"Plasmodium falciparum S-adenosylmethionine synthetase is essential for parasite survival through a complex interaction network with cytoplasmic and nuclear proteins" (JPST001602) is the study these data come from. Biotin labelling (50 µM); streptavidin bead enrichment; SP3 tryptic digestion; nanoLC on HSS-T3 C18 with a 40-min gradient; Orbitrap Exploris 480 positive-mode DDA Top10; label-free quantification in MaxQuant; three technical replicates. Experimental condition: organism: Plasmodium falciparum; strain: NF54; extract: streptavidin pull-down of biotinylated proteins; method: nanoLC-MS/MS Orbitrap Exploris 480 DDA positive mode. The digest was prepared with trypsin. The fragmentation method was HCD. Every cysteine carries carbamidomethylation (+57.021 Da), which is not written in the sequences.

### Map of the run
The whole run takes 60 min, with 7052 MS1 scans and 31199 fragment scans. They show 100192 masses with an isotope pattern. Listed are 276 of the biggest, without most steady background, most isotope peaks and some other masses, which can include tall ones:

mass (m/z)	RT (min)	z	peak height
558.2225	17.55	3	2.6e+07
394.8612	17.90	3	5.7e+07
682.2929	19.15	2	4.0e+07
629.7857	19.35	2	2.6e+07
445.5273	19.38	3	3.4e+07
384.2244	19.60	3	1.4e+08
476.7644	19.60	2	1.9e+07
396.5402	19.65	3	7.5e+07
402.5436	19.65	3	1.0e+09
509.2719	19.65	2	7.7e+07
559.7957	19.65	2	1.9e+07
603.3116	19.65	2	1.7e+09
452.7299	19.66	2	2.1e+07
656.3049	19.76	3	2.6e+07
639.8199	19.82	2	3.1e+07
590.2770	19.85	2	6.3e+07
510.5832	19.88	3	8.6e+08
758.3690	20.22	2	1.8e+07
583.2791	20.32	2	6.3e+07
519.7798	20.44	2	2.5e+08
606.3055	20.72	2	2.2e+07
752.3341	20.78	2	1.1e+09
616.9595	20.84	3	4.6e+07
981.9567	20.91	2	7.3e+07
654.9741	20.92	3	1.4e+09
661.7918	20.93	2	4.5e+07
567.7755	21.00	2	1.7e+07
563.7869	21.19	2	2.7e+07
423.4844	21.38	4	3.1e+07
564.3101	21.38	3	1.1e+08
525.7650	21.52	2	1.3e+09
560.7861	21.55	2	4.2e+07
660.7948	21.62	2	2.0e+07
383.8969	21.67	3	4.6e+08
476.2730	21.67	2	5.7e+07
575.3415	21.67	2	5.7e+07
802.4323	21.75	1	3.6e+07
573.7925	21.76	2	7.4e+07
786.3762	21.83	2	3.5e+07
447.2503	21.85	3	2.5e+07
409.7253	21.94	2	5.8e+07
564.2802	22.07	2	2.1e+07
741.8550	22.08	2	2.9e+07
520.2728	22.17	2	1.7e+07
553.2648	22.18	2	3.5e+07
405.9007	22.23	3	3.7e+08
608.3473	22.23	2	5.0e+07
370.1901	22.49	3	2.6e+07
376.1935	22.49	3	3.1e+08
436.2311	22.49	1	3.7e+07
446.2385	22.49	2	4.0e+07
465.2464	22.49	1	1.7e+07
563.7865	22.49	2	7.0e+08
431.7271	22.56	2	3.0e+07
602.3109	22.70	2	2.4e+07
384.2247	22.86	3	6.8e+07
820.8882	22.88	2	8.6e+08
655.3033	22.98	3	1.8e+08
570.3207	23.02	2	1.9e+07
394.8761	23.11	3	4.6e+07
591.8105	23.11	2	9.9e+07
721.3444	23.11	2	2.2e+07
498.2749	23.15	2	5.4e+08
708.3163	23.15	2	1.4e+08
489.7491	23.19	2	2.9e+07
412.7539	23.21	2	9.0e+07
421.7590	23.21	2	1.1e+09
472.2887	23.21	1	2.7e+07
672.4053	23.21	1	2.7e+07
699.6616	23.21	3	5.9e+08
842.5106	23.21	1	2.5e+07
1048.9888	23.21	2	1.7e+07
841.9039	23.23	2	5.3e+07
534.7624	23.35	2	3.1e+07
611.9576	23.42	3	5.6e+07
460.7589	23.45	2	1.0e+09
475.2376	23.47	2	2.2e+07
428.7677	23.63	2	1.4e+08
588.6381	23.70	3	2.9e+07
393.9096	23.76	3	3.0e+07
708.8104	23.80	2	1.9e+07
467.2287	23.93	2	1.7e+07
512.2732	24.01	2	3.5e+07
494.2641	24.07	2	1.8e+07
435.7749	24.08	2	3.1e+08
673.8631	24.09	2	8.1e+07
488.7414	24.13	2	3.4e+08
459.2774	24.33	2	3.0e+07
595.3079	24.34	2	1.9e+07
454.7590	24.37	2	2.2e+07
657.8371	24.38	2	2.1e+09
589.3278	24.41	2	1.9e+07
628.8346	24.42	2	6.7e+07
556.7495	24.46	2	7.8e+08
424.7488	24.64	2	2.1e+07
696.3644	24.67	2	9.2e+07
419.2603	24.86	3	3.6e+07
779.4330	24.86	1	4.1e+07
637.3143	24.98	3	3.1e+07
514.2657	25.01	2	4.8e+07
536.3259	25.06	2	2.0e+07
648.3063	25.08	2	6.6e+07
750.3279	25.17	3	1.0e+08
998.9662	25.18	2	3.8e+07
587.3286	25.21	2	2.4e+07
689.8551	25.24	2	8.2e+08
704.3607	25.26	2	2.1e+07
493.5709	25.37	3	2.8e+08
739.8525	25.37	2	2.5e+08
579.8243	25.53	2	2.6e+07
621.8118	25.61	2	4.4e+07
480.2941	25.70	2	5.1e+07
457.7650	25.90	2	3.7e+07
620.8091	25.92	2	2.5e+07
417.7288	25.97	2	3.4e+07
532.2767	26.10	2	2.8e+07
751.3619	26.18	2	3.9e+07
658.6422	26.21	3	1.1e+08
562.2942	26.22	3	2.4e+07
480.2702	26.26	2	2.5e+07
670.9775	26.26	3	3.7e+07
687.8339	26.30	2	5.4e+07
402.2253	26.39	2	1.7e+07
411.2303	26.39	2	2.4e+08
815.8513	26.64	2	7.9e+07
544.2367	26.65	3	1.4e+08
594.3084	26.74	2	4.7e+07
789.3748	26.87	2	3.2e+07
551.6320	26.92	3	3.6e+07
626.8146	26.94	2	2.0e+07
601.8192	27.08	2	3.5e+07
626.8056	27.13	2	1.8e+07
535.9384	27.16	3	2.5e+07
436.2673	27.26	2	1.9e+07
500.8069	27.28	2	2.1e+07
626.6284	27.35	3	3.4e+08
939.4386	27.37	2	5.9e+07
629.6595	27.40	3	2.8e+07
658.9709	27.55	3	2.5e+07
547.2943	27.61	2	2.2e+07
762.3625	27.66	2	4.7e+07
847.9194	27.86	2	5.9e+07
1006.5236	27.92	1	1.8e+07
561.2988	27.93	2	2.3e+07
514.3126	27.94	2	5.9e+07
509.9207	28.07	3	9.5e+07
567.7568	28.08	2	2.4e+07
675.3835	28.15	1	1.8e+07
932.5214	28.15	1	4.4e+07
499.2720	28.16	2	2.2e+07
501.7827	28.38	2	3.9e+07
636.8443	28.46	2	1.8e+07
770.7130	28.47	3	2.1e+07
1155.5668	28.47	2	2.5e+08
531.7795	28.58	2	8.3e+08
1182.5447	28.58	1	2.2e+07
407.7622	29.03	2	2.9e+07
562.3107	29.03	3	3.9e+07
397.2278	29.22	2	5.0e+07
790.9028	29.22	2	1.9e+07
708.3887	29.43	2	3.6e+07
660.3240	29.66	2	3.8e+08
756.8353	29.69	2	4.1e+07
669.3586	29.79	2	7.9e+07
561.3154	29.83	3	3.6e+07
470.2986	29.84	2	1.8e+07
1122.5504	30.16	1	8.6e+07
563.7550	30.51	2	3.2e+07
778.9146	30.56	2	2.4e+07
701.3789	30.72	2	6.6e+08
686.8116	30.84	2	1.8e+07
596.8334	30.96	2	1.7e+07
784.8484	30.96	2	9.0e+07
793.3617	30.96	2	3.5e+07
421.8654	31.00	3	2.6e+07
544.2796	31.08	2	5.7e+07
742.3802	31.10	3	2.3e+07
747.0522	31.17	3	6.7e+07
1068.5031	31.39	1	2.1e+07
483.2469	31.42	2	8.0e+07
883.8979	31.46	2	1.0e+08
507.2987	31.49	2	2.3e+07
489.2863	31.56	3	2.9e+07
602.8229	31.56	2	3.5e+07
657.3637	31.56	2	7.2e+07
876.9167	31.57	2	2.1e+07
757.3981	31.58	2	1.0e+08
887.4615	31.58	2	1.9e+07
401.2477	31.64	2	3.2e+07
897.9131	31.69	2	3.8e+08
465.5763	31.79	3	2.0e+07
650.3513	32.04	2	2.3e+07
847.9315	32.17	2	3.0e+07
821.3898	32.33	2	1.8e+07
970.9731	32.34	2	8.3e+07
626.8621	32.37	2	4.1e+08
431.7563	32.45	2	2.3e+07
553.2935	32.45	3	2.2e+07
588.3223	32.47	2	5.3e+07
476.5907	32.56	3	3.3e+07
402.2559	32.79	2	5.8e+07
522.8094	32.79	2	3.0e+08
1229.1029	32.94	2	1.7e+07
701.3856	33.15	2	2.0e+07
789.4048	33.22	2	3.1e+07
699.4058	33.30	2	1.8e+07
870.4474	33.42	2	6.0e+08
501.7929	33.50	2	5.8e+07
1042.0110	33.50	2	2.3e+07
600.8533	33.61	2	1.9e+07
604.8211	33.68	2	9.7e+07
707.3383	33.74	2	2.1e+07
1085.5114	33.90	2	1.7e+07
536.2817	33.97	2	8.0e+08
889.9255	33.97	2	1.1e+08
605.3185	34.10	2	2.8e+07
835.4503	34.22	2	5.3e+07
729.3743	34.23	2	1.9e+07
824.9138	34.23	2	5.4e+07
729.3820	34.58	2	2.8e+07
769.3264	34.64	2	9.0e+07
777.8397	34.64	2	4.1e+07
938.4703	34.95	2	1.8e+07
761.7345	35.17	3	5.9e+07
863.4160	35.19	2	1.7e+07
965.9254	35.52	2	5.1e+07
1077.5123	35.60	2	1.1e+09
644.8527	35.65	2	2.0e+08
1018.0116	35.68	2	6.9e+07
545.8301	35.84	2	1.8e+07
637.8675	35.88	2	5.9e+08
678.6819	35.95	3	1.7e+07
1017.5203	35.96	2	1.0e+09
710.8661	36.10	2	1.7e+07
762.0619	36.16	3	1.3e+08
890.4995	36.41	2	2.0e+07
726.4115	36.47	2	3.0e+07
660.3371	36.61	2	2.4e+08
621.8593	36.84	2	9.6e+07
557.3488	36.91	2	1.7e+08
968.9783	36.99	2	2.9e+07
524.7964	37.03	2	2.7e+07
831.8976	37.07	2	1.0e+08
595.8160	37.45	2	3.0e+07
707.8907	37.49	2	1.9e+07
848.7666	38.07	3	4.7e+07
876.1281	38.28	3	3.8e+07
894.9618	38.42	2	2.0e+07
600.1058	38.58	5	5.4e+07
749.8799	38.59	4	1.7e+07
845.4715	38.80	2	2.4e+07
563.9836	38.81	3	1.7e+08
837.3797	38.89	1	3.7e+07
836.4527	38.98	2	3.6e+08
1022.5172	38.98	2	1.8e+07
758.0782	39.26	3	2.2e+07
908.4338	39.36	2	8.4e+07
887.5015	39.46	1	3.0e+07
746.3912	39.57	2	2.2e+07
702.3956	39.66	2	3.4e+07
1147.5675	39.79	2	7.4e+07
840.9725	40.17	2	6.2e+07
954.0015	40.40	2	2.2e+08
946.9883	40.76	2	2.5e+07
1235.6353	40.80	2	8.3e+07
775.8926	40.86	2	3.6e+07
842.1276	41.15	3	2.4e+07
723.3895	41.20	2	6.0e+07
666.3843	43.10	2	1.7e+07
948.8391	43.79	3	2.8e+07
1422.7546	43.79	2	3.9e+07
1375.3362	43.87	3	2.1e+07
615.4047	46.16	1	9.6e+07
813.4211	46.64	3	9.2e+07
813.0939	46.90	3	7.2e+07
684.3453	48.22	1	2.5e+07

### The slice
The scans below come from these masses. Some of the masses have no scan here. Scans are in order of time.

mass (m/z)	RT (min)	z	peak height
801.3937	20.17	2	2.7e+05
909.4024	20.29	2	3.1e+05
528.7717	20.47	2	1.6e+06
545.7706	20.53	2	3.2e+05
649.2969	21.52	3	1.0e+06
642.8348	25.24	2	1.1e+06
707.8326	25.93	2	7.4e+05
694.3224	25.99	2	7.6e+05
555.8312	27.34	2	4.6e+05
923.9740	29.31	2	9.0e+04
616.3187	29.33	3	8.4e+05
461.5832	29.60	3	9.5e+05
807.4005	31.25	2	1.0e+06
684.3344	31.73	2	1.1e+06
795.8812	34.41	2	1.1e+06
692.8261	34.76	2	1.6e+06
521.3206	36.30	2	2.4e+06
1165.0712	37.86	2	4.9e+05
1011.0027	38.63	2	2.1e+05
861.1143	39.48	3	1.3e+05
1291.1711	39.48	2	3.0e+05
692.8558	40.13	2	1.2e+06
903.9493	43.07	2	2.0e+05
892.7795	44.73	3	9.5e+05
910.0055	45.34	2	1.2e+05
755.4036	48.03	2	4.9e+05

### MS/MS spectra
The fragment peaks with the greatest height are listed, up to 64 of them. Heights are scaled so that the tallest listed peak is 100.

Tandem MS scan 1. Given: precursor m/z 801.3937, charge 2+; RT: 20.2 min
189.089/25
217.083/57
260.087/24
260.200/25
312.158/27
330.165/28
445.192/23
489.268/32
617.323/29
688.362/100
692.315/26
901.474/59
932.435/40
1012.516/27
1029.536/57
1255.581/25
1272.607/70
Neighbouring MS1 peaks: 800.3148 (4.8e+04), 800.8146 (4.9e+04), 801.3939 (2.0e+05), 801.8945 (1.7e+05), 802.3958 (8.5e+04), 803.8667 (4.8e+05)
Putative peptide: DTIDQQNVAQDNLK
Assignment confidence: 0.99
Close rivals: none found
Marked peaks:
189.089/25 a2
217.083/57 b2
260.087/24 n/a
260.200/25 y2
312.158/27 b3-H2O
330.165/28 b3
445.192/23 b4
489.268/32 y4
617.323/29 y5
688.362/100 y6
692.315/26 n/a
901.474/59 y8
932.435/40 n/a
1012.516/27 y9-NH3
1029.536/57 y9
1255.581/25 y11-NH3
1272.607/70 y11

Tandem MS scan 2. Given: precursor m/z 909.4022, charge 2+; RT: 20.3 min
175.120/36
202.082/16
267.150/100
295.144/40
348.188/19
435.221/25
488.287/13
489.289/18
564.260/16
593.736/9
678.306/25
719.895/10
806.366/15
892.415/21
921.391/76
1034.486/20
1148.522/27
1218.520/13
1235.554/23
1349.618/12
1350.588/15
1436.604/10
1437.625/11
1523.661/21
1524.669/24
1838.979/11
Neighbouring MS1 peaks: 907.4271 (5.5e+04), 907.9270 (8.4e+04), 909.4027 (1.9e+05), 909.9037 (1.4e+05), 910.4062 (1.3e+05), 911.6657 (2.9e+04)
Putative peptide: FFSSNSNIDQNESSNK
Assignment confidence: 0.99
Close rivals: none found
Marked peaks:
175.120/36 n/a
202.082/16 internal SN
267.150/100 a2
295.144/40 b2
348.188/19 y3
435.221/25 y4
488.287/13 n/a
489.289/18 n/a
564.260/16 y5
593.736/9 n/a
678.306/25 y6
719.895/10 n/a
806.366/15 y7
892.415/21 n/a
921.391/76 y8
1034.486/20 y9
1148.522/27 y10
1218.520/13 y11-NH3
1235.554/23 y11
1349.618/12 n/a
1350.588/15 n/a
1436.604/10 n/a
1437.625/11 n/a
1523.661/21 y14
1524.669/24 y14 iso1
1838.979/11 n/a

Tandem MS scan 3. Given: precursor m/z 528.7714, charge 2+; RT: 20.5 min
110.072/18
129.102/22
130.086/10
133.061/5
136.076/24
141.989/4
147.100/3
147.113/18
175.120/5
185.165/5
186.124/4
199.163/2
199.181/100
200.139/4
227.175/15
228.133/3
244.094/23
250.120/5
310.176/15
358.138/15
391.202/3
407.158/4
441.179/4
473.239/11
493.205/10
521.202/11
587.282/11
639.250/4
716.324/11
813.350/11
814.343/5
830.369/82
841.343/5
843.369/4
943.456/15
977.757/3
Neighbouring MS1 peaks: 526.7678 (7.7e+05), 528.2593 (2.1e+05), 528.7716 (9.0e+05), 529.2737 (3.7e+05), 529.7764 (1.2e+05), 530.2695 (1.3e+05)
Putative peptide: LINENYYK
Assignment confidence: 0.99
Close rivals: none found
Marked peaks:
110.072/18 n/a
129.102/22 y1-H2O
130.086/10 y1-NH3
133.061/5 n/a
136.076/24 imm. Y
141.989/4 n/a
147.100/3 n/a
147.113/18 y1
175.120/5 n/a
185.165/5 n/a
186.124/4 n/a
199.163/2 n/a
199.181/100 a2
200.139/4 internal IN-CO
227.175/15 b2
228.133/3 internal IN
244.094/23 internal NE
250.120/5 n/a
310.176/15 y2
358.138/15 internal NEN
391.202/3 n/a
407.158/4 internal ENY
441.179/4 internal NYY
473.239/11 y3
493.205/10 n/a
521.202/11 internal NENY
587.282/11 y4
639.250/4 n/a
716.324/11 y5
813.350/11 n/a
814.343/5 n/a
830.369/82 y6
841.343/5 n/a
843.369/4 n/a
943.456/15 y7
977.757/3 n/a

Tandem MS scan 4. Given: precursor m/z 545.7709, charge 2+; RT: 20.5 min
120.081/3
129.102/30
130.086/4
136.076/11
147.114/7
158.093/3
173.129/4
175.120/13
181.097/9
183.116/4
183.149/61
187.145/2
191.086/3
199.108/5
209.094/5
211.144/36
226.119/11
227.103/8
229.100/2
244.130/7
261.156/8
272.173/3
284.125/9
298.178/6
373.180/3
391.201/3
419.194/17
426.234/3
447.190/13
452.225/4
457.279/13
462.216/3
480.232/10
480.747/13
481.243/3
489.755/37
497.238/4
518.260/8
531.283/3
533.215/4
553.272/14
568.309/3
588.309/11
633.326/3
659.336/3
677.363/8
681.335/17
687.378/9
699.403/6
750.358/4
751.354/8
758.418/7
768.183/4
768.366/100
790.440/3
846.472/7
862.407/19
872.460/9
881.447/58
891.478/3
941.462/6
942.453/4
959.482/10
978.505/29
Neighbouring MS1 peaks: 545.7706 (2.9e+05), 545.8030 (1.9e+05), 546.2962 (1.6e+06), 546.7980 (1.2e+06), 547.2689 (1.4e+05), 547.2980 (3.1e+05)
Putative peptide: MSNAVDNLAR
Assignment confidence: 0.90
Close rivals: none found
Marked peaks:
120.081/3 n/a
129.102/30 n/a
130.086/4 n/a
136.076/11 n/a
147.114/7 n/a
158.093/3 y1-NH3
173.129/4 n/a
175.120/13 y1
181.097/9 n/a
183.116/4 n/a
183.149/61 n/a
187.145/2 n/a
191.086/3 a2
199.108/5 n/a
209.094/5 n/a
211.144/36 n/a
226.119/11 n/a
227.103/8 n/a
229.100/2 n/a
244.130/7 n/a
261.156/8 n/a
272.173/3 n/a
284.125/9 n/a
298.178/6 n/a
373.180/3 n/a
391.201/3 n/a
419.194/17 n/a
426.234/3 n/a
447.190/13 n/a
452.225/4 n/a
457.279/13 n/a
462.216/3 n/a
480.232/10 n/a
480.747/13 n/a
481.243/3 n/a
489.755/37 n/a
497.238/4 n/a
518.260/8 n/a
531.283/3 n/a
533.215/4 n/a
553.272/14 n/a
568.309/3 n/a
588.309/11 y5
633.326/3 n/a
659.336/3 n/a
677.363/8 n/a
681.335/17 n/a
687.378/9 y6
699.403/6 n/a
750.358/4 n/a
751.354/8 n/a
758.418/7 y7
768.183/4 n/a
768.366/100 n/a
790.440/3 n/a
846.472/7 n/a
862.407/19 n/a
872.460/9 y8
881.447/58 n/a
891.478/3 n/a
941.462/6 n/a
942.453/4 y9-NH3
959.482/10 y9
978.505/29 n/a

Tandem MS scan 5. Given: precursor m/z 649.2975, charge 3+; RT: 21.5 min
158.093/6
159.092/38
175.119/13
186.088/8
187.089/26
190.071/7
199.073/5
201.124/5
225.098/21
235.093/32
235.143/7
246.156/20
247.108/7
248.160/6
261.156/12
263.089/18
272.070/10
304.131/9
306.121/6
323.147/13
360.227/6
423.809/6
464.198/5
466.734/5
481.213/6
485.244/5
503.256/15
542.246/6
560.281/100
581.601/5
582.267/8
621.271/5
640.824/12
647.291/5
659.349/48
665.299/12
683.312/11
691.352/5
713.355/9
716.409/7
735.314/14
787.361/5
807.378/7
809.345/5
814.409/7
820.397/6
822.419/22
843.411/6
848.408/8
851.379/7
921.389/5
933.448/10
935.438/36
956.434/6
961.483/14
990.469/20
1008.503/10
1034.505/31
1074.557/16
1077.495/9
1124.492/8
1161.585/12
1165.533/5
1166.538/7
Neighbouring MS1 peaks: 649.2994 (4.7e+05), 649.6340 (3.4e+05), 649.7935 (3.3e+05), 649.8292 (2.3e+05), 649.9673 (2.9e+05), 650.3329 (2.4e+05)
Putative peptide: none found

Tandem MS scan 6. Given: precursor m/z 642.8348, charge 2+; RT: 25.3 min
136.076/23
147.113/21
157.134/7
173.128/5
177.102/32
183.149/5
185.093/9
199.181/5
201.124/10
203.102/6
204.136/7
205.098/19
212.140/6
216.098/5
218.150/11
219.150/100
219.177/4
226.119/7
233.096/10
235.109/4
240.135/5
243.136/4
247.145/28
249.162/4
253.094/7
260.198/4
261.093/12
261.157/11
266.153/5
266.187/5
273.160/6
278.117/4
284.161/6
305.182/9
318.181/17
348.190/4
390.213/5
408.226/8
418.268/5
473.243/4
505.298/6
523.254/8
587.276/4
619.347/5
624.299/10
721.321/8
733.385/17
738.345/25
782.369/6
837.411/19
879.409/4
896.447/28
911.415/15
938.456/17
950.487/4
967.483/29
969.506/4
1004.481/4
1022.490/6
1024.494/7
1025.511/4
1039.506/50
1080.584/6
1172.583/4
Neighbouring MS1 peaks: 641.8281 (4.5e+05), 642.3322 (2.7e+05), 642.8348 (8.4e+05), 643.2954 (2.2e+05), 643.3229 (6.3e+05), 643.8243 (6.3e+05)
Putative peptide: GFIAYNNSSIAK
Assignment confidence: 0.99
Close rivals: none found
Marked peaks:
136.076/23 imm. Y
147.113/21 y1
157.134/7 n/a
173.128/5 n/a
177.102/32 a2
183.149/5 n/a
185.093/9 n/a
199.181/5 n/a
201.124/10 y2-NH3
203.102/6 n/a
204.136/7 n/a
205.098/19 b2
212.140/6 n/a
216.098/5 n/a
218.150/11 y2
219.150/100 n/a
219.177/4 n/a
226.119/7 n/a
233.096/10 n/a
235.109/4 n/a
240.135/5 n/a
243.136/4 n/a
247.145/28 n/a
249.162/4 n/a
253.094/7 n/a
260.198/4 n/a
261.093/12 n/a
261.157/11 n/a
266.153/5 n/a
266.187/5 n/a
273.160/6 n/a
278.117/4 n/a
284.161/6 n/a
305.182/9 n/a
318.181/17 b3
348.190/4 n/a
390.213/5 n/a
408.226/8 n/a
418.268/5 y4
473.243/4 n/a
505.298/6 y5
523.254/8 n/a
587.276/4 n/a
619.347/5 y6
624.299/10 n/a
721.321/8 n/a
733.385/17 y7
738.345/25 n/a
782.369/6 n/a
837.411/19 n/a
879.409/4 y8-NH3
896.447/28 y8
911.415/15 n/a
938.456/17 n/a
950.487/4 n/a
967.483/29 y9
969.506/4 n/a
1004.481/4 n/a
1022.490/6 n/a
1024.494/7 n/a
1025.511/4 n/a
1039.506/50 n/a
1080.584/6 y10
1172.583/4 n/a
Further peaks fit a co-eluting peptide: FVTTVNTDFNK (2+), giving b2 (247.145), y2 (261.157), b3 (348.190), y3 (408.226), y4 (523.254), y5 (624.299), y6 (738.345), y7 (837.411), y8 (938.456), y9 (1039.506)

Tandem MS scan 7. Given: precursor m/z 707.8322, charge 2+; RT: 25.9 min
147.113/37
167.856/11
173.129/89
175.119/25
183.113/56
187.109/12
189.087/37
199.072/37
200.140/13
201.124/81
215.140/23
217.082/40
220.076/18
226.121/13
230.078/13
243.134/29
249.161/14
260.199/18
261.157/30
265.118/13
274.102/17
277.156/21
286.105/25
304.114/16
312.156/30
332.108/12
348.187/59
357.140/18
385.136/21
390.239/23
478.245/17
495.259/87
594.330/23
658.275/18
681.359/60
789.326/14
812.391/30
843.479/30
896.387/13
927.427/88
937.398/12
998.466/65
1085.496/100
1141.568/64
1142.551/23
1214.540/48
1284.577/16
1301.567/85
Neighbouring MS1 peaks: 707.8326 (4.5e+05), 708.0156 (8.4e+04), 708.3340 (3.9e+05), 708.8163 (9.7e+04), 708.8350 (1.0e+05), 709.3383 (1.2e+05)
Putative peptide: ISESADMSVFSNK
Assignment confidence: 0.99
Close rivals: none found
Marked peaks:
147.113/37 y1
167.856/11 n/a
173.129/89 a2
175.119/25 n/a
183.113/56 b2-H2O
187.109/12 internal SV
189.087/37 internal SE-CO
199.072/37 internal SE-H2O
200.140/13 n/a
201.124/81 b2
215.140/23 n/a
217.082/40 internal SE
220.076/18 n/a
226.121/13 n/a
230.078/13 n/a
243.134/29 n/a
249.161/14 n/a
260.199/18 n/a
261.157/30 y2
265.118/13 n/a
274.102/17 n/a
277.156/21 n/a
286.105/25 internal SES-H2O
304.114/16 internal SES
312.156/30 b3-H2O
332.108/12 n/a
348.187/59 y3
357.140/18 n/a
385.136/21 n/a
390.239/23 n/a
478.245/17 n/a
495.259/87 y4
594.330/23 y5
658.275/18 n/a
681.359/60 y6
789.326/14 n/a
812.391/30 y7
843.479/30 n/a
896.387/13 n/a
927.427/88 y8
937.398/12 n/a
998.466/65 y9
1085.496/100 y10
1141.568/64 n/a
1142.551/23 n/a
1214.540/48 y11
1284.577/16 n/a
1301.567/85 y12

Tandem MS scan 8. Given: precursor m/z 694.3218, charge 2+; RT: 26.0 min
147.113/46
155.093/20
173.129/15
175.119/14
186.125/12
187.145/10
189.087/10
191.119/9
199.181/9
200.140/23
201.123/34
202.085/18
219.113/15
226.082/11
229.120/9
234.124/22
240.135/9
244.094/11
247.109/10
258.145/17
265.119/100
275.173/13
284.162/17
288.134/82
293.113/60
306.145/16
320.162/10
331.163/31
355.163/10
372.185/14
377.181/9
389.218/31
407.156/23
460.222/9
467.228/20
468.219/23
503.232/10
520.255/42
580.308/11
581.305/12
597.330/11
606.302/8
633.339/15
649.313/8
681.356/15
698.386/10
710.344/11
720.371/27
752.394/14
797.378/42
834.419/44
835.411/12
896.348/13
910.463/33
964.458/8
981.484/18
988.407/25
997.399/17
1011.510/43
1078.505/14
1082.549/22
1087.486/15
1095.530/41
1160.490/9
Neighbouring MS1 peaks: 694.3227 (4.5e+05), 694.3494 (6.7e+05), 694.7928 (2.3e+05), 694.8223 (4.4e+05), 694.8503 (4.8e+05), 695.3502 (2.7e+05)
Putative peptide: YENFNSIMNQK
Assignment confidence: 0.99
Close rivals: none found
Marked peaks:
147.113/46 y1
155.093/20 n/a
173.129/15 n/a
175.119/14 n/a
186.125/12 n/a
187.145/10 n/a
189.087/10 n/a
191.119/9 n/a
199.181/9 n/a
200.140/23 n/a
201.123/34 n/a
202.085/18 n/a
219.113/15 n/a
226.082/11 n/a
229.120/9 n/a
234.124/22 n/a
240.135/9 n/a
244.094/11 n/a
247.109/10 n/a
258.145/17 y2-NH3
265.119/100 a2
275.173/13 y2
284.162/17 n/a
288.134/82 n/a
293.113/60 b2
306.145/16 n/a
320.162/10 n/a
331.163/31 n/a
355.163/10 n/a
372.185/14 y3-NH3
377.181/9 n/a
389.218/31 y3
407.156/23 b3
460.222/9 n/a
467.228/20 n/a
468.219/23 n/a
503.232/10 y4-NH3
520.255/42 y4
580.308/11 n/a
581.305/12 n/a
597.330/11 n/a
606.302/8 n/a
633.339/15 y5
649.313/8 n/a
681.356/15 n/a
698.386/10 n/a
710.344/11 n/a
720.371/27 y6
752.394/14 n/a
797.378/42 n/a
834.419/44 y7
835.411/12 n/a
896.348/13 n/a
910.463/33 n/a
964.458/8 y8-NH3
981.484/18 y8
988.407/25 n/a
997.399/17 n/a
1011.510/43 n/a
1078.505/14 y9-NH3
1082.549/22 n/a
1087.486/15 n/a
1095.530/41 y9
1160.490/9 n/a

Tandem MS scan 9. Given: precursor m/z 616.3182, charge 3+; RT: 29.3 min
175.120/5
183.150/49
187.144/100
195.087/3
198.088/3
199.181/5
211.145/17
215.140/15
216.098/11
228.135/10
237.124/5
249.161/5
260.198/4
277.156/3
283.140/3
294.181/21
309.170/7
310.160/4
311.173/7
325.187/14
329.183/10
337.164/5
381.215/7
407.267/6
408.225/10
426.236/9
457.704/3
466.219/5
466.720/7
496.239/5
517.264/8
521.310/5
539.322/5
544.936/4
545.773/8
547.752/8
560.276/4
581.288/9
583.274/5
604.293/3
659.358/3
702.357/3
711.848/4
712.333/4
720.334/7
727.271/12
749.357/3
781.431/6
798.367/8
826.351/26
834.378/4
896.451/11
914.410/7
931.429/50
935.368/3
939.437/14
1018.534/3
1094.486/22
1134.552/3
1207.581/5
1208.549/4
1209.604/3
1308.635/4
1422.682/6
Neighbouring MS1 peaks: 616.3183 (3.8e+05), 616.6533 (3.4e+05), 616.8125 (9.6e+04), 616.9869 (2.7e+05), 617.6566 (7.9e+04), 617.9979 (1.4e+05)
Putative peptide: TIPINTLYPNHSDSFK
Assignment confidence: 0.99
Close rivals: none found
Marked peaks:
175.120/5 n/a
183.150/49 internal IP-CO
187.144/100 a2
195.087/3 n/a
198.088/3 internal NT-H2O
199.181/5 n/a
211.145/17 internal IP
215.140/15 b2
216.098/11 internal NT
228.135/10 internal IN
237.124/5 n/a
249.161/5 n/a
260.198/4 n/a
277.156/3 y2-NH3
283.140/3 n/a
294.181/21 y2
309.170/7 n/a
310.160/4 n/a
311.173/7 internal INT-H2O
325.187/14 internal PIN
329.183/10 internal INT
337.164/5 n/a
381.215/7 y3
407.267/6 b4-H2O
408.225/10 n/a
426.236/9 internal PINT
457.704/3 y8-NH3++
466.219/5 y8++
466.720/7 n/a
496.239/5 y4
517.264/8 n/a
521.310/5 b5-H2O
539.322/5 b5
544.936/4 n/a
545.773/8 n/a
547.752/8 y9++
560.276/4 n/a
581.288/9 n/a
583.274/5 y5
604.293/3 y10++
659.358/3 n/a
702.357/3 n/a
711.848/4 n/a
712.333/4 n/a
720.334/7 y6
727.271/12 n/a
749.357/3 n/a
781.431/6 n/a
798.367/8 n/a
826.351/26 n/a
834.378/4 y7
896.451/11 n/a
914.410/7 y8-NH3
931.429/50 y8
935.368/3 n/a
939.437/14 n/a
1018.534/3 n/a
1094.486/22 y9
1134.552/3 n/a
1207.581/5 y10
1208.549/4 n/a
1209.604/3 n/a
1308.635/4 y11
1422.682/6 y12

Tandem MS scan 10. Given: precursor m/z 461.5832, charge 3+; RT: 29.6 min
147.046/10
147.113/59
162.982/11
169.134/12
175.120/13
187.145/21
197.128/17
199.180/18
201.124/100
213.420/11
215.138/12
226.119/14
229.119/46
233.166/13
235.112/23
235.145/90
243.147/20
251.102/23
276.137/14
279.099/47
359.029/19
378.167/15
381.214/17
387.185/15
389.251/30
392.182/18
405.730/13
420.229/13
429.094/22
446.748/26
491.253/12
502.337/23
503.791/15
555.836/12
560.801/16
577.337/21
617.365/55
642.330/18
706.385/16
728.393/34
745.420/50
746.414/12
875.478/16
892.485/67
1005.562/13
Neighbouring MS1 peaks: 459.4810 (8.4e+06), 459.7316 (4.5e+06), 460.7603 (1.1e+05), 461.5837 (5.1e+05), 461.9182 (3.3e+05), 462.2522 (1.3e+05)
Putative peptide: VYDLFQDINKK
Assignment confidence: 0.99
Close rivals: none found
Marked peaks:
147.046/10 n/a
147.113/59 y1
162.982/11 n/a
169.134/12 n/a
175.120/13 n/a
187.145/21 n/a
197.128/17 n/a
199.180/18 n/a
201.124/100 internal DL-CO
213.420/11 n/a
215.138/12 n/a
226.119/14 n/a
229.119/46 internal DL
233.166/13 n/a
235.112/23 n/a
235.145/90 a2
243.147/20 internal NK
251.102/23 internal YD-CO
276.137/14 internal FQ
279.099/47 internal YD
359.029/19 n/a
378.167/15 b3
381.214/17 n/a
387.185/15 n/a
389.251/30 y3
392.182/18 internal YDL
405.730/13 n/a
420.229/13 n/a
429.094/22 n/a
446.748/26 y7++
491.253/12 b4
502.337/23 y4
503.791/15 n/a
555.836/12 n/a
560.801/16 y9++
577.337/21 n/a
617.365/55 y5
642.330/18 y10++
706.385/16 n/a
728.393/34 y6-NH3
745.420/50 y6
746.414/12 n/a
875.478/16 y7-NH3
892.485/67 y7
1005.562/13 y8

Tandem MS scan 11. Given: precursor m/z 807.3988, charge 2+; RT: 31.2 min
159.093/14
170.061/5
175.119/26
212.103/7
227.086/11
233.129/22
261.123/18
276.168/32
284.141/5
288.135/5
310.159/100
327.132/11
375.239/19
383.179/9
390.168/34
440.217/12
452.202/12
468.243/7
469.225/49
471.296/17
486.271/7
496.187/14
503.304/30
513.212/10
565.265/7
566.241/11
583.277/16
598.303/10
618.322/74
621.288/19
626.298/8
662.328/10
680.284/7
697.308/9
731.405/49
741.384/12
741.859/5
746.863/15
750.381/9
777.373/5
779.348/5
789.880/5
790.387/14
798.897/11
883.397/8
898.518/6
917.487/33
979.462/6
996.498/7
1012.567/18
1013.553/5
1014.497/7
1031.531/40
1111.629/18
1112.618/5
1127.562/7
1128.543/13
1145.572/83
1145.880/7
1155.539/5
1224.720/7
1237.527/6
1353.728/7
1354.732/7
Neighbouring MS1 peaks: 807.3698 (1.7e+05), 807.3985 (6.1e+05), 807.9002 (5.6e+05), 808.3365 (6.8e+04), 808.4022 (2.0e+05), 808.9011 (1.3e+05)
Putative peptide: NK(bio)NNWIDQVTR
Assignment confidence: 0.90
Close rivals: none found
Marked peaks:
159.093/14 imm. W
170.061/5 n/a
175.119/26 y1
212.103/7 n/a
227.086/11 n/a
233.129/22 n/a
261.123/18 n/a
276.168/32 y2
284.141/5 n/a
288.135/5 n/a
310.159/100 n/a
327.132/11 n/a
375.239/19 y3
383.179/9 n/a
390.168/34 n/a
440.217/12 n/a
452.202/12 b2-NH3
468.243/7 n/a
469.225/49 b2
471.296/17 n/a
486.271/7 y4-NH3
496.187/14 n/a
503.304/30 n/a
513.212/10 n/a
565.265/7 b3-H2O
566.241/11 b3-NH3
583.277/16 b3
598.303/10 n/a
618.322/74 y5
621.288/19 n/a
626.298/8 n/a
662.328/10 n/a
680.284/7 b4-NH3
697.308/9 b4
731.405/49 y6
741.384/12 y10-H2O++
741.859/5 y10-NH3++
746.863/15 n/a
750.381/9 y10++
777.373/5 n/a
779.348/5 n/a
789.880/5 n/a
790.387/14 n/a
798.897/11 prec-NH3++
883.397/8 b5
898.518/6 n/a
917.487/33 y7
979.462/6 b6-NH3
996.498/7 n/a
1012.567/18 n/a
1013.553/5 n/a
1014.497/7 y8-NH3
1031.531/40 y8
1111.629/18 n/a
1112.618/5 n/a
1127.562/7 y9-H2O
1128.543/13 y9-NH3
1145.572/83 y9
1145.880/7 n/a
1155.539/5 n/a
1224.720/7 n/a
1237.527/6 n/a
1353.728/7 n/a
1354.732/7 n/a

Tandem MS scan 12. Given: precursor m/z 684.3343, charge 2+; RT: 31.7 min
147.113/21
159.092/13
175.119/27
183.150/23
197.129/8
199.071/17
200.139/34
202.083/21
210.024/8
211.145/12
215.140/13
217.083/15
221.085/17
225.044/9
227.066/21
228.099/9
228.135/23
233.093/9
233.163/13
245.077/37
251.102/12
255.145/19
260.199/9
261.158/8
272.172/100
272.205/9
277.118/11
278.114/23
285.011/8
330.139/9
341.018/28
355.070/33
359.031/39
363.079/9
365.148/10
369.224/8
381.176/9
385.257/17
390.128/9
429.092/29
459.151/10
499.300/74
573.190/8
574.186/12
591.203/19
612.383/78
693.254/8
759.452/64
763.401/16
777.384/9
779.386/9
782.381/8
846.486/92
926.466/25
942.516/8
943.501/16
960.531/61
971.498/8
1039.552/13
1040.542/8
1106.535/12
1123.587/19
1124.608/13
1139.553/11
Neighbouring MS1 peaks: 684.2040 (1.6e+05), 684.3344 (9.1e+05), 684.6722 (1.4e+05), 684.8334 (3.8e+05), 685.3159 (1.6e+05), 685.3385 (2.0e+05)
Putative peptide: EDYNSFINIPR
Assignment confidence: 0.99
Close rivals: none found
Marked peaks:
147.113/21 n/a
159.092/13 n/a
175.119/27 y1
183.150/23 internal IP-CO
197.129/8 n/a
199.071/17 n/a
200.139/34 internal IN-CO
202.083/21 internal NS
210.024/8 n/a
211.145/12 internal IP
215.140/13 n/a
217.083/15 a2
221.085/17 n/a
225.044/9 n/a
227.066/21 b2-H2O
228.099/9 n/a
228.135/23 internal IN
233.093/9 n/a
233.163/13 internal FI-CO
245.077/37 b2
251.102/12 n/a
255.145/19 y2-NH3
260.199/9 n/a
261.158/8 internal FI
272.172/100 y2
272.205/9 n/a
277.118/11 n/a
278.114/23 internal YN
285.011/8 n/a
330.139/9 n/a
341.018/28 n/a
355.070/33 n/a
359.031/39 n/a
363.079/9 n/a
365.148/10 internal YNS
369.224/8 n/a
381.176/9 n/a
385.257/17 y3
390.128/9 b3-H2O
429.092/29 n/a
459.151/10 n/a
499.300/74 y4
573.190/8 n/a
574.186/12 n/a
591.203/19 b5-H2O
612.383/78 y5
693.254/8 n/a
759.452/64 y6
763.401/16 n/a
777.384/9 n/a
779.386/9 n/a
782.381/8 n/a
846.486/92 y7
926.466/25 n/a
942.516/8 y8-H2O
943.501/16 y8-NH3
960.531/61 y8
971.498/8 n/a
1039.552/13 n/a
1040.542/8 n/a
1106.535/12 n/a
1123.587/19 y9
1124.608/13 n/a
1139.553/11 n/a

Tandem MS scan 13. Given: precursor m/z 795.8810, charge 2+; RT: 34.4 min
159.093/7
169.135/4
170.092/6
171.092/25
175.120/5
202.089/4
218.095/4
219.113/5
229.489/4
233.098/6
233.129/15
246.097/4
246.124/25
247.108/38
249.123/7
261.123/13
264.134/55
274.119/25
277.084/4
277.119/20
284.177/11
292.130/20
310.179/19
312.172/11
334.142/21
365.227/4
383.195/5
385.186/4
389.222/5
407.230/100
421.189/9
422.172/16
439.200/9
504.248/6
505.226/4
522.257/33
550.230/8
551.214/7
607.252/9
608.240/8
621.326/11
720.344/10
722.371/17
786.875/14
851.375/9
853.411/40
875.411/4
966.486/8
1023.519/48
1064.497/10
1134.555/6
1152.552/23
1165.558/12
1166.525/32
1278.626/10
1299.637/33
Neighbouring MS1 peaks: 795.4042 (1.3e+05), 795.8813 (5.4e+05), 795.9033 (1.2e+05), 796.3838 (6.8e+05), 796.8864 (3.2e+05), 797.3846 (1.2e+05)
Putative peptide: QYFEGIMTVDPYK
Assignment confidence: 0.99
Close rivals: none found
Marked peaks:
159.093/7 n/a
169.135/4 n/a
170.092/6 n/a
171.092/25 n/a
175.120/5 n/a
202.089/4 n/a
218.095/4 n/a
219.113/5 n/a
229.489/4 n/a
233.098/6 n/a
233.129/15 internal PY-CO
246.097/4 n/a
246.124/25 n/a
247.108/38 n/a
249.123/7 internal FE-CO
261.123/13 internal PY
264.134/55 a2
274.119/25 b2-H2O
277.084/4 n/a
277.119/20 internal FE
284.177/11 n/a
292.130/20 b2
310.179/19 y2
312.172/11 n/a
334.142/21 internal FEG
365.227/4 n/a
383.195/5 n/a
385.186/4 n/a
389.222/5 y3-H2O
407.230/100 y3
421.189/9 b3-H2O
422.172/16 b3-NH3
439.200/9 b3
504.248/6 y4-H2O
505.226/4 y4-NH3
522.257/33 y4
550.230/8 b4-H2O
551.214/7 b4-NH3
607.252/9 b5-H2O
608.240/8 b5-NH3
621.326/11 y5
720.344/10 b6-H2O
722.371/17 y6
786.875/14 prec-H2O++
851.375/9 b7-H2O
853.411/40 y7
875.411/4 n/a
966.486/8 y8
1023.519/48 y9
1064.497/10 n/a
1134.555/6 y10-H2O
1152.552/23 y10
1165.558/12 n/a
1166.525/32 b10-H2O
1278.626/10 n/a
1299.637/33 y11

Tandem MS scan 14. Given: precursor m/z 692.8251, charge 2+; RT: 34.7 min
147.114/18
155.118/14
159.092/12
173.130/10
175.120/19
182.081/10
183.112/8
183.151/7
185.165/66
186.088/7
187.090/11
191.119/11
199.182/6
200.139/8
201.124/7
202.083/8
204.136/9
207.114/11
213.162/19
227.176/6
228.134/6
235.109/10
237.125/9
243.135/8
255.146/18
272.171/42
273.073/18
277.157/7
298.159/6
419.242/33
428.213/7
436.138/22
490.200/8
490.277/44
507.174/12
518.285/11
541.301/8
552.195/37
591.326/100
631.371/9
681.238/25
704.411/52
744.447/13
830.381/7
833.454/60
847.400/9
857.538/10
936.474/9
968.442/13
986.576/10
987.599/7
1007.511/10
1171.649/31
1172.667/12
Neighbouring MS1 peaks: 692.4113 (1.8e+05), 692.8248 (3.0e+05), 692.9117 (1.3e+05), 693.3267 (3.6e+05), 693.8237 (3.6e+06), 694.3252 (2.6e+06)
Putative peptide: unidentified

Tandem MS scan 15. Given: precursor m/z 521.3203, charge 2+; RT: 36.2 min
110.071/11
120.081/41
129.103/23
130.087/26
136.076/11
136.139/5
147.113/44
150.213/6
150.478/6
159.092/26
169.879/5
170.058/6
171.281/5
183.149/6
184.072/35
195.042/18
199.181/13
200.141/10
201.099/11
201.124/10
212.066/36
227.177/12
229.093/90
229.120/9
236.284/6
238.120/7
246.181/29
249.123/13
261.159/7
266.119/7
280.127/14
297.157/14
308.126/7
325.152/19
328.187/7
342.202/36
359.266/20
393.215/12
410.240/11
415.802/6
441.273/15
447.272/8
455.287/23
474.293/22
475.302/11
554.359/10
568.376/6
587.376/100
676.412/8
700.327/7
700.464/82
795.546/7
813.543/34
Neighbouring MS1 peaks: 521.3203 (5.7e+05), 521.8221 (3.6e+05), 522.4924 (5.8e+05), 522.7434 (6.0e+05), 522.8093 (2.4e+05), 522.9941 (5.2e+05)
Putative peptide: NNLILDIVK
Assignment confidence: 0.99
Close rivals: none found
Marked peaks:
110.071/11 n/a
120.081/41 n/a
129.103/23 y1-H2O
130.087/26 y1-NH3
136.076/11 n/a
136.139/5 n/a
147.113/44 y1
150.213/6 n/a
150.478/6 n/a
159.092/26 n/a
169.879/5 n/a
170.058/6 n/a
171.281/5 n/a
183.149/6 n/a
184.072/35 n/a
195.042/18 n/a
199.181/13 internal LI-CO
200.141/10 n/a
201.099/11 a2
201.124/10 internal LD-CO
212.066/36 b2-NH3
227.177/12 internal LI
229.093/90 b2
229.120/9 internal LD
236.284/6 n/a
238.120/7 n/a
246.181/29 y2
249.123/13 n/a
261.159/7 n/a
266.119/7 n/a
280.127/14 n/a
297.157/14 n/a
308.126/7 n/a
325.152/19 b3-NH3
328.187/7 internal DIV
342.202/36 internal ILD
359.266/20 y3
393.215/12 n/a
410.240/11 n/a
415.802/6 n/a
441.273/15 internal LDIV
447.272/8 n/a
455.287/23 y8-H2O++
474.293/22 y4
475.302/11 n/a
554.359/10 n/a
568.376/6 n/a
587.376/100 y5
676.412/8 n/a
700.327/7 n/a
700.464/82 y6
795.546/7 n/a
813.543/34 y7

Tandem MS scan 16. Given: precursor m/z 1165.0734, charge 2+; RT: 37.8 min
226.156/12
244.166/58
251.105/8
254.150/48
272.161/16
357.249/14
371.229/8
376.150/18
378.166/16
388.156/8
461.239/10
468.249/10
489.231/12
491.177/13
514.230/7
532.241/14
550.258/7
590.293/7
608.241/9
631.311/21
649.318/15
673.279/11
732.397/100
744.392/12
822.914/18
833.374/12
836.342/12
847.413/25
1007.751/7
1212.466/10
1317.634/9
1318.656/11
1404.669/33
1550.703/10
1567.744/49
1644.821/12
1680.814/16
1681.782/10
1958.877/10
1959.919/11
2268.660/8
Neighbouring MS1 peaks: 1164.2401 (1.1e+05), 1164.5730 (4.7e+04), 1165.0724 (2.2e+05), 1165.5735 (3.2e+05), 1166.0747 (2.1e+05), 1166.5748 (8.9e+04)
Putative peptide: GTIVDYIYSNNEIDPYDIPK
Assignment confidence: 0.99
Close rivals: none found
Marked peaks:
226.156/12 y2-H2O
244.166/58 y2
251.105/8 internal YS
254.150/48 b3-H2O
272.161/16 b3
357.249/14 y3
371.229/8 b4
376.150/18 internal DPY
378.166/16 internal VDY
388.156/8 n/a
461.239/10 n/a
468.249/10 b5-H2O
489.231/12 internal IDPY
491.177/13 internal DPYD
514.230/7 n/a
532.241/14 n/a
550.258/7 n/a
590.293/7 n/a
608.241/9 n/a
631.311/21 b6-H2O
649.318/15 b6
673.279/11 n/a
732.397/100 y6
744.392/12 b7-H2O
822.914/18 n/a
833.374/12 n/a
836.342/12 n/a
847.413/25 y7
1007.751/7 n/a
1212.466/10 n/a
1317.634/9 y11
1318.656/11 n/a
1404.669/33 y12
1550.703/10 y13-NH3
1567.744/49 y13
1644.821/12 n/a
1680.814/16 y14
1681.782/10 n/a
1958.877/10 y16
1959.919/11 n/a
2268.660/8 n/a

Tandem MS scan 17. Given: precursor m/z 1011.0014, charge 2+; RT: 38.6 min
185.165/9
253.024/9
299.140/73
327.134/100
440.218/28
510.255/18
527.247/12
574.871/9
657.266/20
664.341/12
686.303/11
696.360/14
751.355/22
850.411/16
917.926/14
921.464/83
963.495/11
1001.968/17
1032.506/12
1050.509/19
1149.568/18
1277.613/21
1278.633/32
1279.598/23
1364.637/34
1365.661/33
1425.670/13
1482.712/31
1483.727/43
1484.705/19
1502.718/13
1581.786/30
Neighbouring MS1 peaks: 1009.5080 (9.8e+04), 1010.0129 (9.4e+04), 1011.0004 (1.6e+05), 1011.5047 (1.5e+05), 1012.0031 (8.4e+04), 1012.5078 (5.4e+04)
Putative peptide: YYIVGFEVEPQSVDFTK
Assignment confidence: 0.99
Close rivals: none found
Marked peaks:
185.165/9 n/a
253.024/9 n/a
299.140/73 a2
327.134/100 b2
440.218/28 b3
510.255/18 y4
527.247/12 internal PQSVD
574.871/9 n/a
657.266/20 n/a
664.341/12 n/a
686.303/11 n/a
696.360/14 y6
751.355/22 n/a
850.411/16 n/a
917.926/14 n/a
921.464/83 y8
963.495/11 n/a
1001.968/17 n/a
1032.506/12 y9-H2O
1050.509/19 y9
1149.568/18 y10
1277.613/21 n/a
1278.633/32 y11
1279.598/23 n/a
1364.637/34 n/a
1365.661/33 n/a
1425.670/13 y12
1482.712/31 y13
1483.727/43 y13 iso1
1484.705/19 n/a
1502.718/13 n/a
1581.786/30 y14

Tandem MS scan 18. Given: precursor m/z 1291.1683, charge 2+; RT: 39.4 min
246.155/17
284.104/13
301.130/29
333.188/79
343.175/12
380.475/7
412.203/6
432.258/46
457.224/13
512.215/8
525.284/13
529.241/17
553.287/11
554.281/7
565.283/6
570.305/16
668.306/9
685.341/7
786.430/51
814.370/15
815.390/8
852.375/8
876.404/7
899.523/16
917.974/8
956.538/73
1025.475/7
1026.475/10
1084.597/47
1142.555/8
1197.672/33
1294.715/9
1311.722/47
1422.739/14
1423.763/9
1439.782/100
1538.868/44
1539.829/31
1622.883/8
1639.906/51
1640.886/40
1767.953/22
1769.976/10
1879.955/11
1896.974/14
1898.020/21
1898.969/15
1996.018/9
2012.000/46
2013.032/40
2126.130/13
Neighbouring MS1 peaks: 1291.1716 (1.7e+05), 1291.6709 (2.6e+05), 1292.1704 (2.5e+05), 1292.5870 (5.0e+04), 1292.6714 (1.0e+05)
Putative peptide: GVWNLDEQTVQNLQGLK(bio)VSAR
Assignment confidence: 0.90
Close rivals: none found
Marked peaks:
246.155/17 y2
284.104/13 n/a
301.130/29 internal WN
333.188/79 y3
343.175/12 b3
380.475/7 n/a
412.203/6 n/a
432.258/46 y4
457.224/13 b4
512.215/8 n/a
525.284/13 internal GLK(bio)
529.241/17 internal WNLD
553.287/11 b5-NH3
554.281/7 n/a
565.283/6 n/a
570.305/16 b5
668.306/9 b6-NH3
685.341/7 b6
786.430/51 y5
814.370/15 b7
815.390/8 n/a
852.375/8 n/a
876.404/7 n/a
899.523/16 y6
917.974/8 n/a
956.538/73 y7
1025.475/7 b9-H2O
1026.475/10 n/a
1084.597/47 y8
1142.555/8 b10
1197.672/33 y9
1294.715/9 y10-NH3
1311.722/47 y10
1422.739/14 y11-NH3
1423.763/9 n/a
1439.782/100 y11
1538.868/44 y12
1539.829/31 n/a
1622.883/8 y13-NH3
1639.906/51 y13
1640.886/40 n/a
1767.953/22 y14
1769.976/10 n/a
1879.955/11 y15-NH3
1896.974/14 y15
1898.020/21 n/a
1898.969/15 n/a
1996.018/9 n/a
2012.000/46 y16
2013.032/40 n/a
2126.130/13 n/a

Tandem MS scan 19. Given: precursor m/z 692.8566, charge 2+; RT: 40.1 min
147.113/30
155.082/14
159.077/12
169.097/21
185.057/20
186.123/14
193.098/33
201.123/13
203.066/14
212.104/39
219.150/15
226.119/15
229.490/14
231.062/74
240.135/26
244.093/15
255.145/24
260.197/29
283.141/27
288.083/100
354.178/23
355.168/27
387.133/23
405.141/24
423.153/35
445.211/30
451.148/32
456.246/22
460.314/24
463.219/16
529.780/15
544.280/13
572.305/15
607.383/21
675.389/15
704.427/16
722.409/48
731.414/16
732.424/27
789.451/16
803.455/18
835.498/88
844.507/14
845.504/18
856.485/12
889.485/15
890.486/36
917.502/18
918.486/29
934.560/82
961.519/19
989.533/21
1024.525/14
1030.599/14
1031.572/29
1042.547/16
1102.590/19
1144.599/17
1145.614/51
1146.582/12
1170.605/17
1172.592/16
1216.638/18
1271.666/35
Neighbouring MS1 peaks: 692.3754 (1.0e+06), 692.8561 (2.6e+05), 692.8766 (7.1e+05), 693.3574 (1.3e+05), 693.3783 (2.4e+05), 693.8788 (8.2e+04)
Putative peptide: DDGYVIDFSILK
Assignment confidence: 0.99
Close rivals: none found
Marked peaks:
147.113/30 y1
155.082/14 n/a
159.077/12 n/a
169.097/21 n/a
185.057/20 n/a
186.123/14 n/a
193.098/33 n/a
201.123/13 n/a
203.066/14 a2
212.104/39 n/a
219.150/15 n/a
226.119/15 n/a
229.490/14 n/a
231.062/74 b2
240.135/26 n/a
244.093/15 n/a
255.145/24 n/a
260.197/29 y2
283.141/27 n/a
288.083/100 b3
354.178/23 n/a
355.168/27 n/a
387.133/23 n/a
405.141/24 n/a
423.153/35 a4
445.211/30 n/a
451.148/32 b4
456.246/22 n/a
460.314/24 y4
463.219/16 internal IDFS
529.780/15 n/a
544.280/13 n/a
572.305/15 n/a
607.383/21 y5
675.389/15 n/a
704.427/16 n/a
722.409/48 y6
731.414/16 n/a
732.424/27 n/a
789.451/16 n/a
803.455/18 n/a
835.498/88 y7
844.507/14 n/a
845.504/18 n/a
856.485/12 n/a
889.485/15 n/a
890.486/36 n/a
917.502/18 n/a
918.486/29 n/a
934.560/82 y8
961.519/19 n/a
989.533/21 n/a
1024.525/14 n/a
1030.599/14 n/a
1031.572/29 n/a
1042.547/16 n/a
1102.590/19 n/a
1144.599/17 n/a
1145.614/51 n/a
1146.582/12 n/a
1170.605/17 n/a
1172.592/16 n/a
1216.638/18 n/a
1271.666/35 n/a

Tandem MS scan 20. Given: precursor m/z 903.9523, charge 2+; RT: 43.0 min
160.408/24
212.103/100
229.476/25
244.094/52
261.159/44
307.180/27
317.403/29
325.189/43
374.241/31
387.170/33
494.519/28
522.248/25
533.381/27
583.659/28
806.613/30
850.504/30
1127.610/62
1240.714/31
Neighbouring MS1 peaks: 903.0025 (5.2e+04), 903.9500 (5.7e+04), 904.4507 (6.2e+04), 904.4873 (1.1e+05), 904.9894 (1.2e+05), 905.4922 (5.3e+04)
Putative peptide: unassigned

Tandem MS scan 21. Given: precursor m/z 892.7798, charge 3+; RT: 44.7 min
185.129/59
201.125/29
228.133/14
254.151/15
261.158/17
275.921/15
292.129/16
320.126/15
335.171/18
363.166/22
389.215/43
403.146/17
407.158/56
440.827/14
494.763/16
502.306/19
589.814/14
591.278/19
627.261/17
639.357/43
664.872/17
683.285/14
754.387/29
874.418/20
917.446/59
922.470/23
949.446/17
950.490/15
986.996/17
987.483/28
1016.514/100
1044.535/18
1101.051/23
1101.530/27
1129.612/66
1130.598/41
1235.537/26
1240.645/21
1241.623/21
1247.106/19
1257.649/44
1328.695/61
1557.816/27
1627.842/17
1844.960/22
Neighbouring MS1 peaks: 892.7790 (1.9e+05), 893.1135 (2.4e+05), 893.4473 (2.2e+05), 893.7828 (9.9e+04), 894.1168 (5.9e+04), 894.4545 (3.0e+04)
Putative peptide: LASGFDLEDTADLAQIVYDHINQK
Assignment confidence: 0.99
Close rivals: none found
Marked peaks:
185.129/59 b2
201.125/29 n/a
228.133/14 internal IN
254.151/15 b3-H2O
261.158/17 n/a
275.921/15 n/a
292.129/16 internal SGF
320.126/15 internal GFD
335.171/18 n/a
363.166/22 internal ASGF
389.215/43 y3
403.146/17 internal DTAD
407.158/56 internal SGFD
440.827/14 n/a
494.763/16 n/a
502.306/19 y4
589.814/14 n/a
591.278/19 b6
627.261/17 n/a
639.357/43 y5
664.872/17 n/a
683.285/14 n/a
754.387/29 y6
874.418/20 n/a
917.446/59 y7
922.470/23 y16++
949.446/17 n/a
950.490/15 n/a
986.996/17 y17++
987.483/28 n/a
1016.514/100 y8
1044.535/18 n/a
1101.051/23 y19++
1101.530/27 n/a
1129.612/66 y9
1130.598/41 n/a
1235.537/26 b12
1240.645/21 y10-NH3
1241.623/21 n/a
1247.106/19 n/a
1257.649/44 y10
1328.695/61 y11
1557.816/27 n/a
1627.842/17 y14
1844.960/22 n/a

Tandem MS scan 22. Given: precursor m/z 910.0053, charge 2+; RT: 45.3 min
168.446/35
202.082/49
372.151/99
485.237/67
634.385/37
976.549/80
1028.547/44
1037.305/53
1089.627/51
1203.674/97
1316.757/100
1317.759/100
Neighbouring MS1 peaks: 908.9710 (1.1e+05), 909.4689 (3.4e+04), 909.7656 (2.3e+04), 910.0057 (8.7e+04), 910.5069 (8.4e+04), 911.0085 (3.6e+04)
Putative peptide: SNSTILNLDNLNIFLK
Assignment confidence: 0.90
Close rivals: none found
Marked peaks:
168.446/35 n/a
202.082/49 b2
372.151/99 b4-H2O
485.237/67 b5-H2O
634.385/37 y5
976.549/80 y8
1028.547/44 n/a
1037.305/53 n/a
1089.627/51 y9
1203.674/97 y10
1316.757/100 y11
1317.759/100 y11 iso1

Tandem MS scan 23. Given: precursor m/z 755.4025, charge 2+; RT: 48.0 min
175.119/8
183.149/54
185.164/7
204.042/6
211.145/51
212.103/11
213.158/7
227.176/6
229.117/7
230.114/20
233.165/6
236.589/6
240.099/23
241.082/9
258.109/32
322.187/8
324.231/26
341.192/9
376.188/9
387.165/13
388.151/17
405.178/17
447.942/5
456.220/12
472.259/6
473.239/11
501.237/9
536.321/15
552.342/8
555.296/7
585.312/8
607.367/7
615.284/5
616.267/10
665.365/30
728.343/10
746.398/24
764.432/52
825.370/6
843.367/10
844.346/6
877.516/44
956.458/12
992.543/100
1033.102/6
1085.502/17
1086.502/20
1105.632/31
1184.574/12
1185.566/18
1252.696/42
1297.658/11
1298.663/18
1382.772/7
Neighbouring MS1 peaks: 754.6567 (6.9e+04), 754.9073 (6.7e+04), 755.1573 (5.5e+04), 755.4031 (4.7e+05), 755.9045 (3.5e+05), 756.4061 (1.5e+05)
Putative peptide: QEFIDIVETIFR
Assignment confidence: 0.99
Close rivals: none found
Marked peaks:
175.119/8 y1
183.149/54 n/a
185.164/7 n/a
204.042/6 n/a
211.145/51 n/a
212.103/11 n/a
213.158/7 n/a
227.176/6 n/a
229.117/7 internal ID
230.114/20 a2
233.165/6 n/a
236.589/6 n/a
240.099/23 b2-H2O
241.082/9 b2-NH3
258.109/32 b2
322.187/8 y2
324.231/26 n/a
341.192/9 n/a
376.188/9 internal FID
387.165/13 b3-H2O
388.151/17 b3-NH3
405.178/17 b3
447.942/5 n/a
456.220/12 n/a
472.259/6 n/a
473.239/11 n/a
501.237/9 b4-NH3
536.321/15 y4
552.342/8 n/a
555.296/7 n/a
585.312/8 n/a
607.367/7 n/a
615.284/5 b5-H2O
616.267/10 b5-NH3
665.365/30 y5
728.343/10 n/a
746.398/24 prec-H2O++
764.432/52 y6
825.370/6 n/a
843.367/10 n/a
844.346/6 n/a
877.516/44 y7
956.458/12 n/a
992.543/100 y8
1033.102/6 n/a
1085.502/17 n/a
1086.502/20 n/a
1105.632/31 y9
1184.574/12 n/a
1185.566/18 n/a
1252.696/42 y10
1297.658/11 n/a
1298.663/18 n/a
1382.772/7 n/a

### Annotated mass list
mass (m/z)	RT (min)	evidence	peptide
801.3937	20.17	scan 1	DTIDQQNVAQDNLK
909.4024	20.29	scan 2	FFSSNSNIDQNESSNK
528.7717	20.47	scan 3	LINENYYK
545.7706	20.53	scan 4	MSNAVDNLAR
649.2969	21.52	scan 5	no label
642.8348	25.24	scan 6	GFIAYNNSSIAK
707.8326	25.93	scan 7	ISESADMSVFSNK
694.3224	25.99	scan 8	YENFNSIMNQK
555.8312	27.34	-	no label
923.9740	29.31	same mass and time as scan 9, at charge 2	TIPINTLYPNHSDSFK
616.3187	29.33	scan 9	TIPINTLYPNHSDSFK
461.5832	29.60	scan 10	VYDLFQDINKK
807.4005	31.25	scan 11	NK(bio)NNWIDQVTR
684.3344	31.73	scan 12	EDYNSFINIPR
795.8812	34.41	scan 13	QYFEGIMTVDPYK
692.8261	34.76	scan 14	no label
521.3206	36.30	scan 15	NNLILDIVK
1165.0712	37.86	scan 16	GTIVDYIYSNNEIDPYDIPK
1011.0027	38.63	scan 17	YYIVGFEVEPQSVDFTK
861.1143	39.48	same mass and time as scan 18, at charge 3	GVWNLDEQTVQNLQGLK(bio)VSAR
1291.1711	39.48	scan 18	GVWNLDEQTVQNLQGLK(bio)VSAR
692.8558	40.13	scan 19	DDGYVIDFSILK
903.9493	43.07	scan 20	no label
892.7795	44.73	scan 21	LASGFDLEDTADLAQIVYDHINQK
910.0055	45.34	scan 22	SNSTILNLDNLNIFLK
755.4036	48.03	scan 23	QEFIDIVETIFR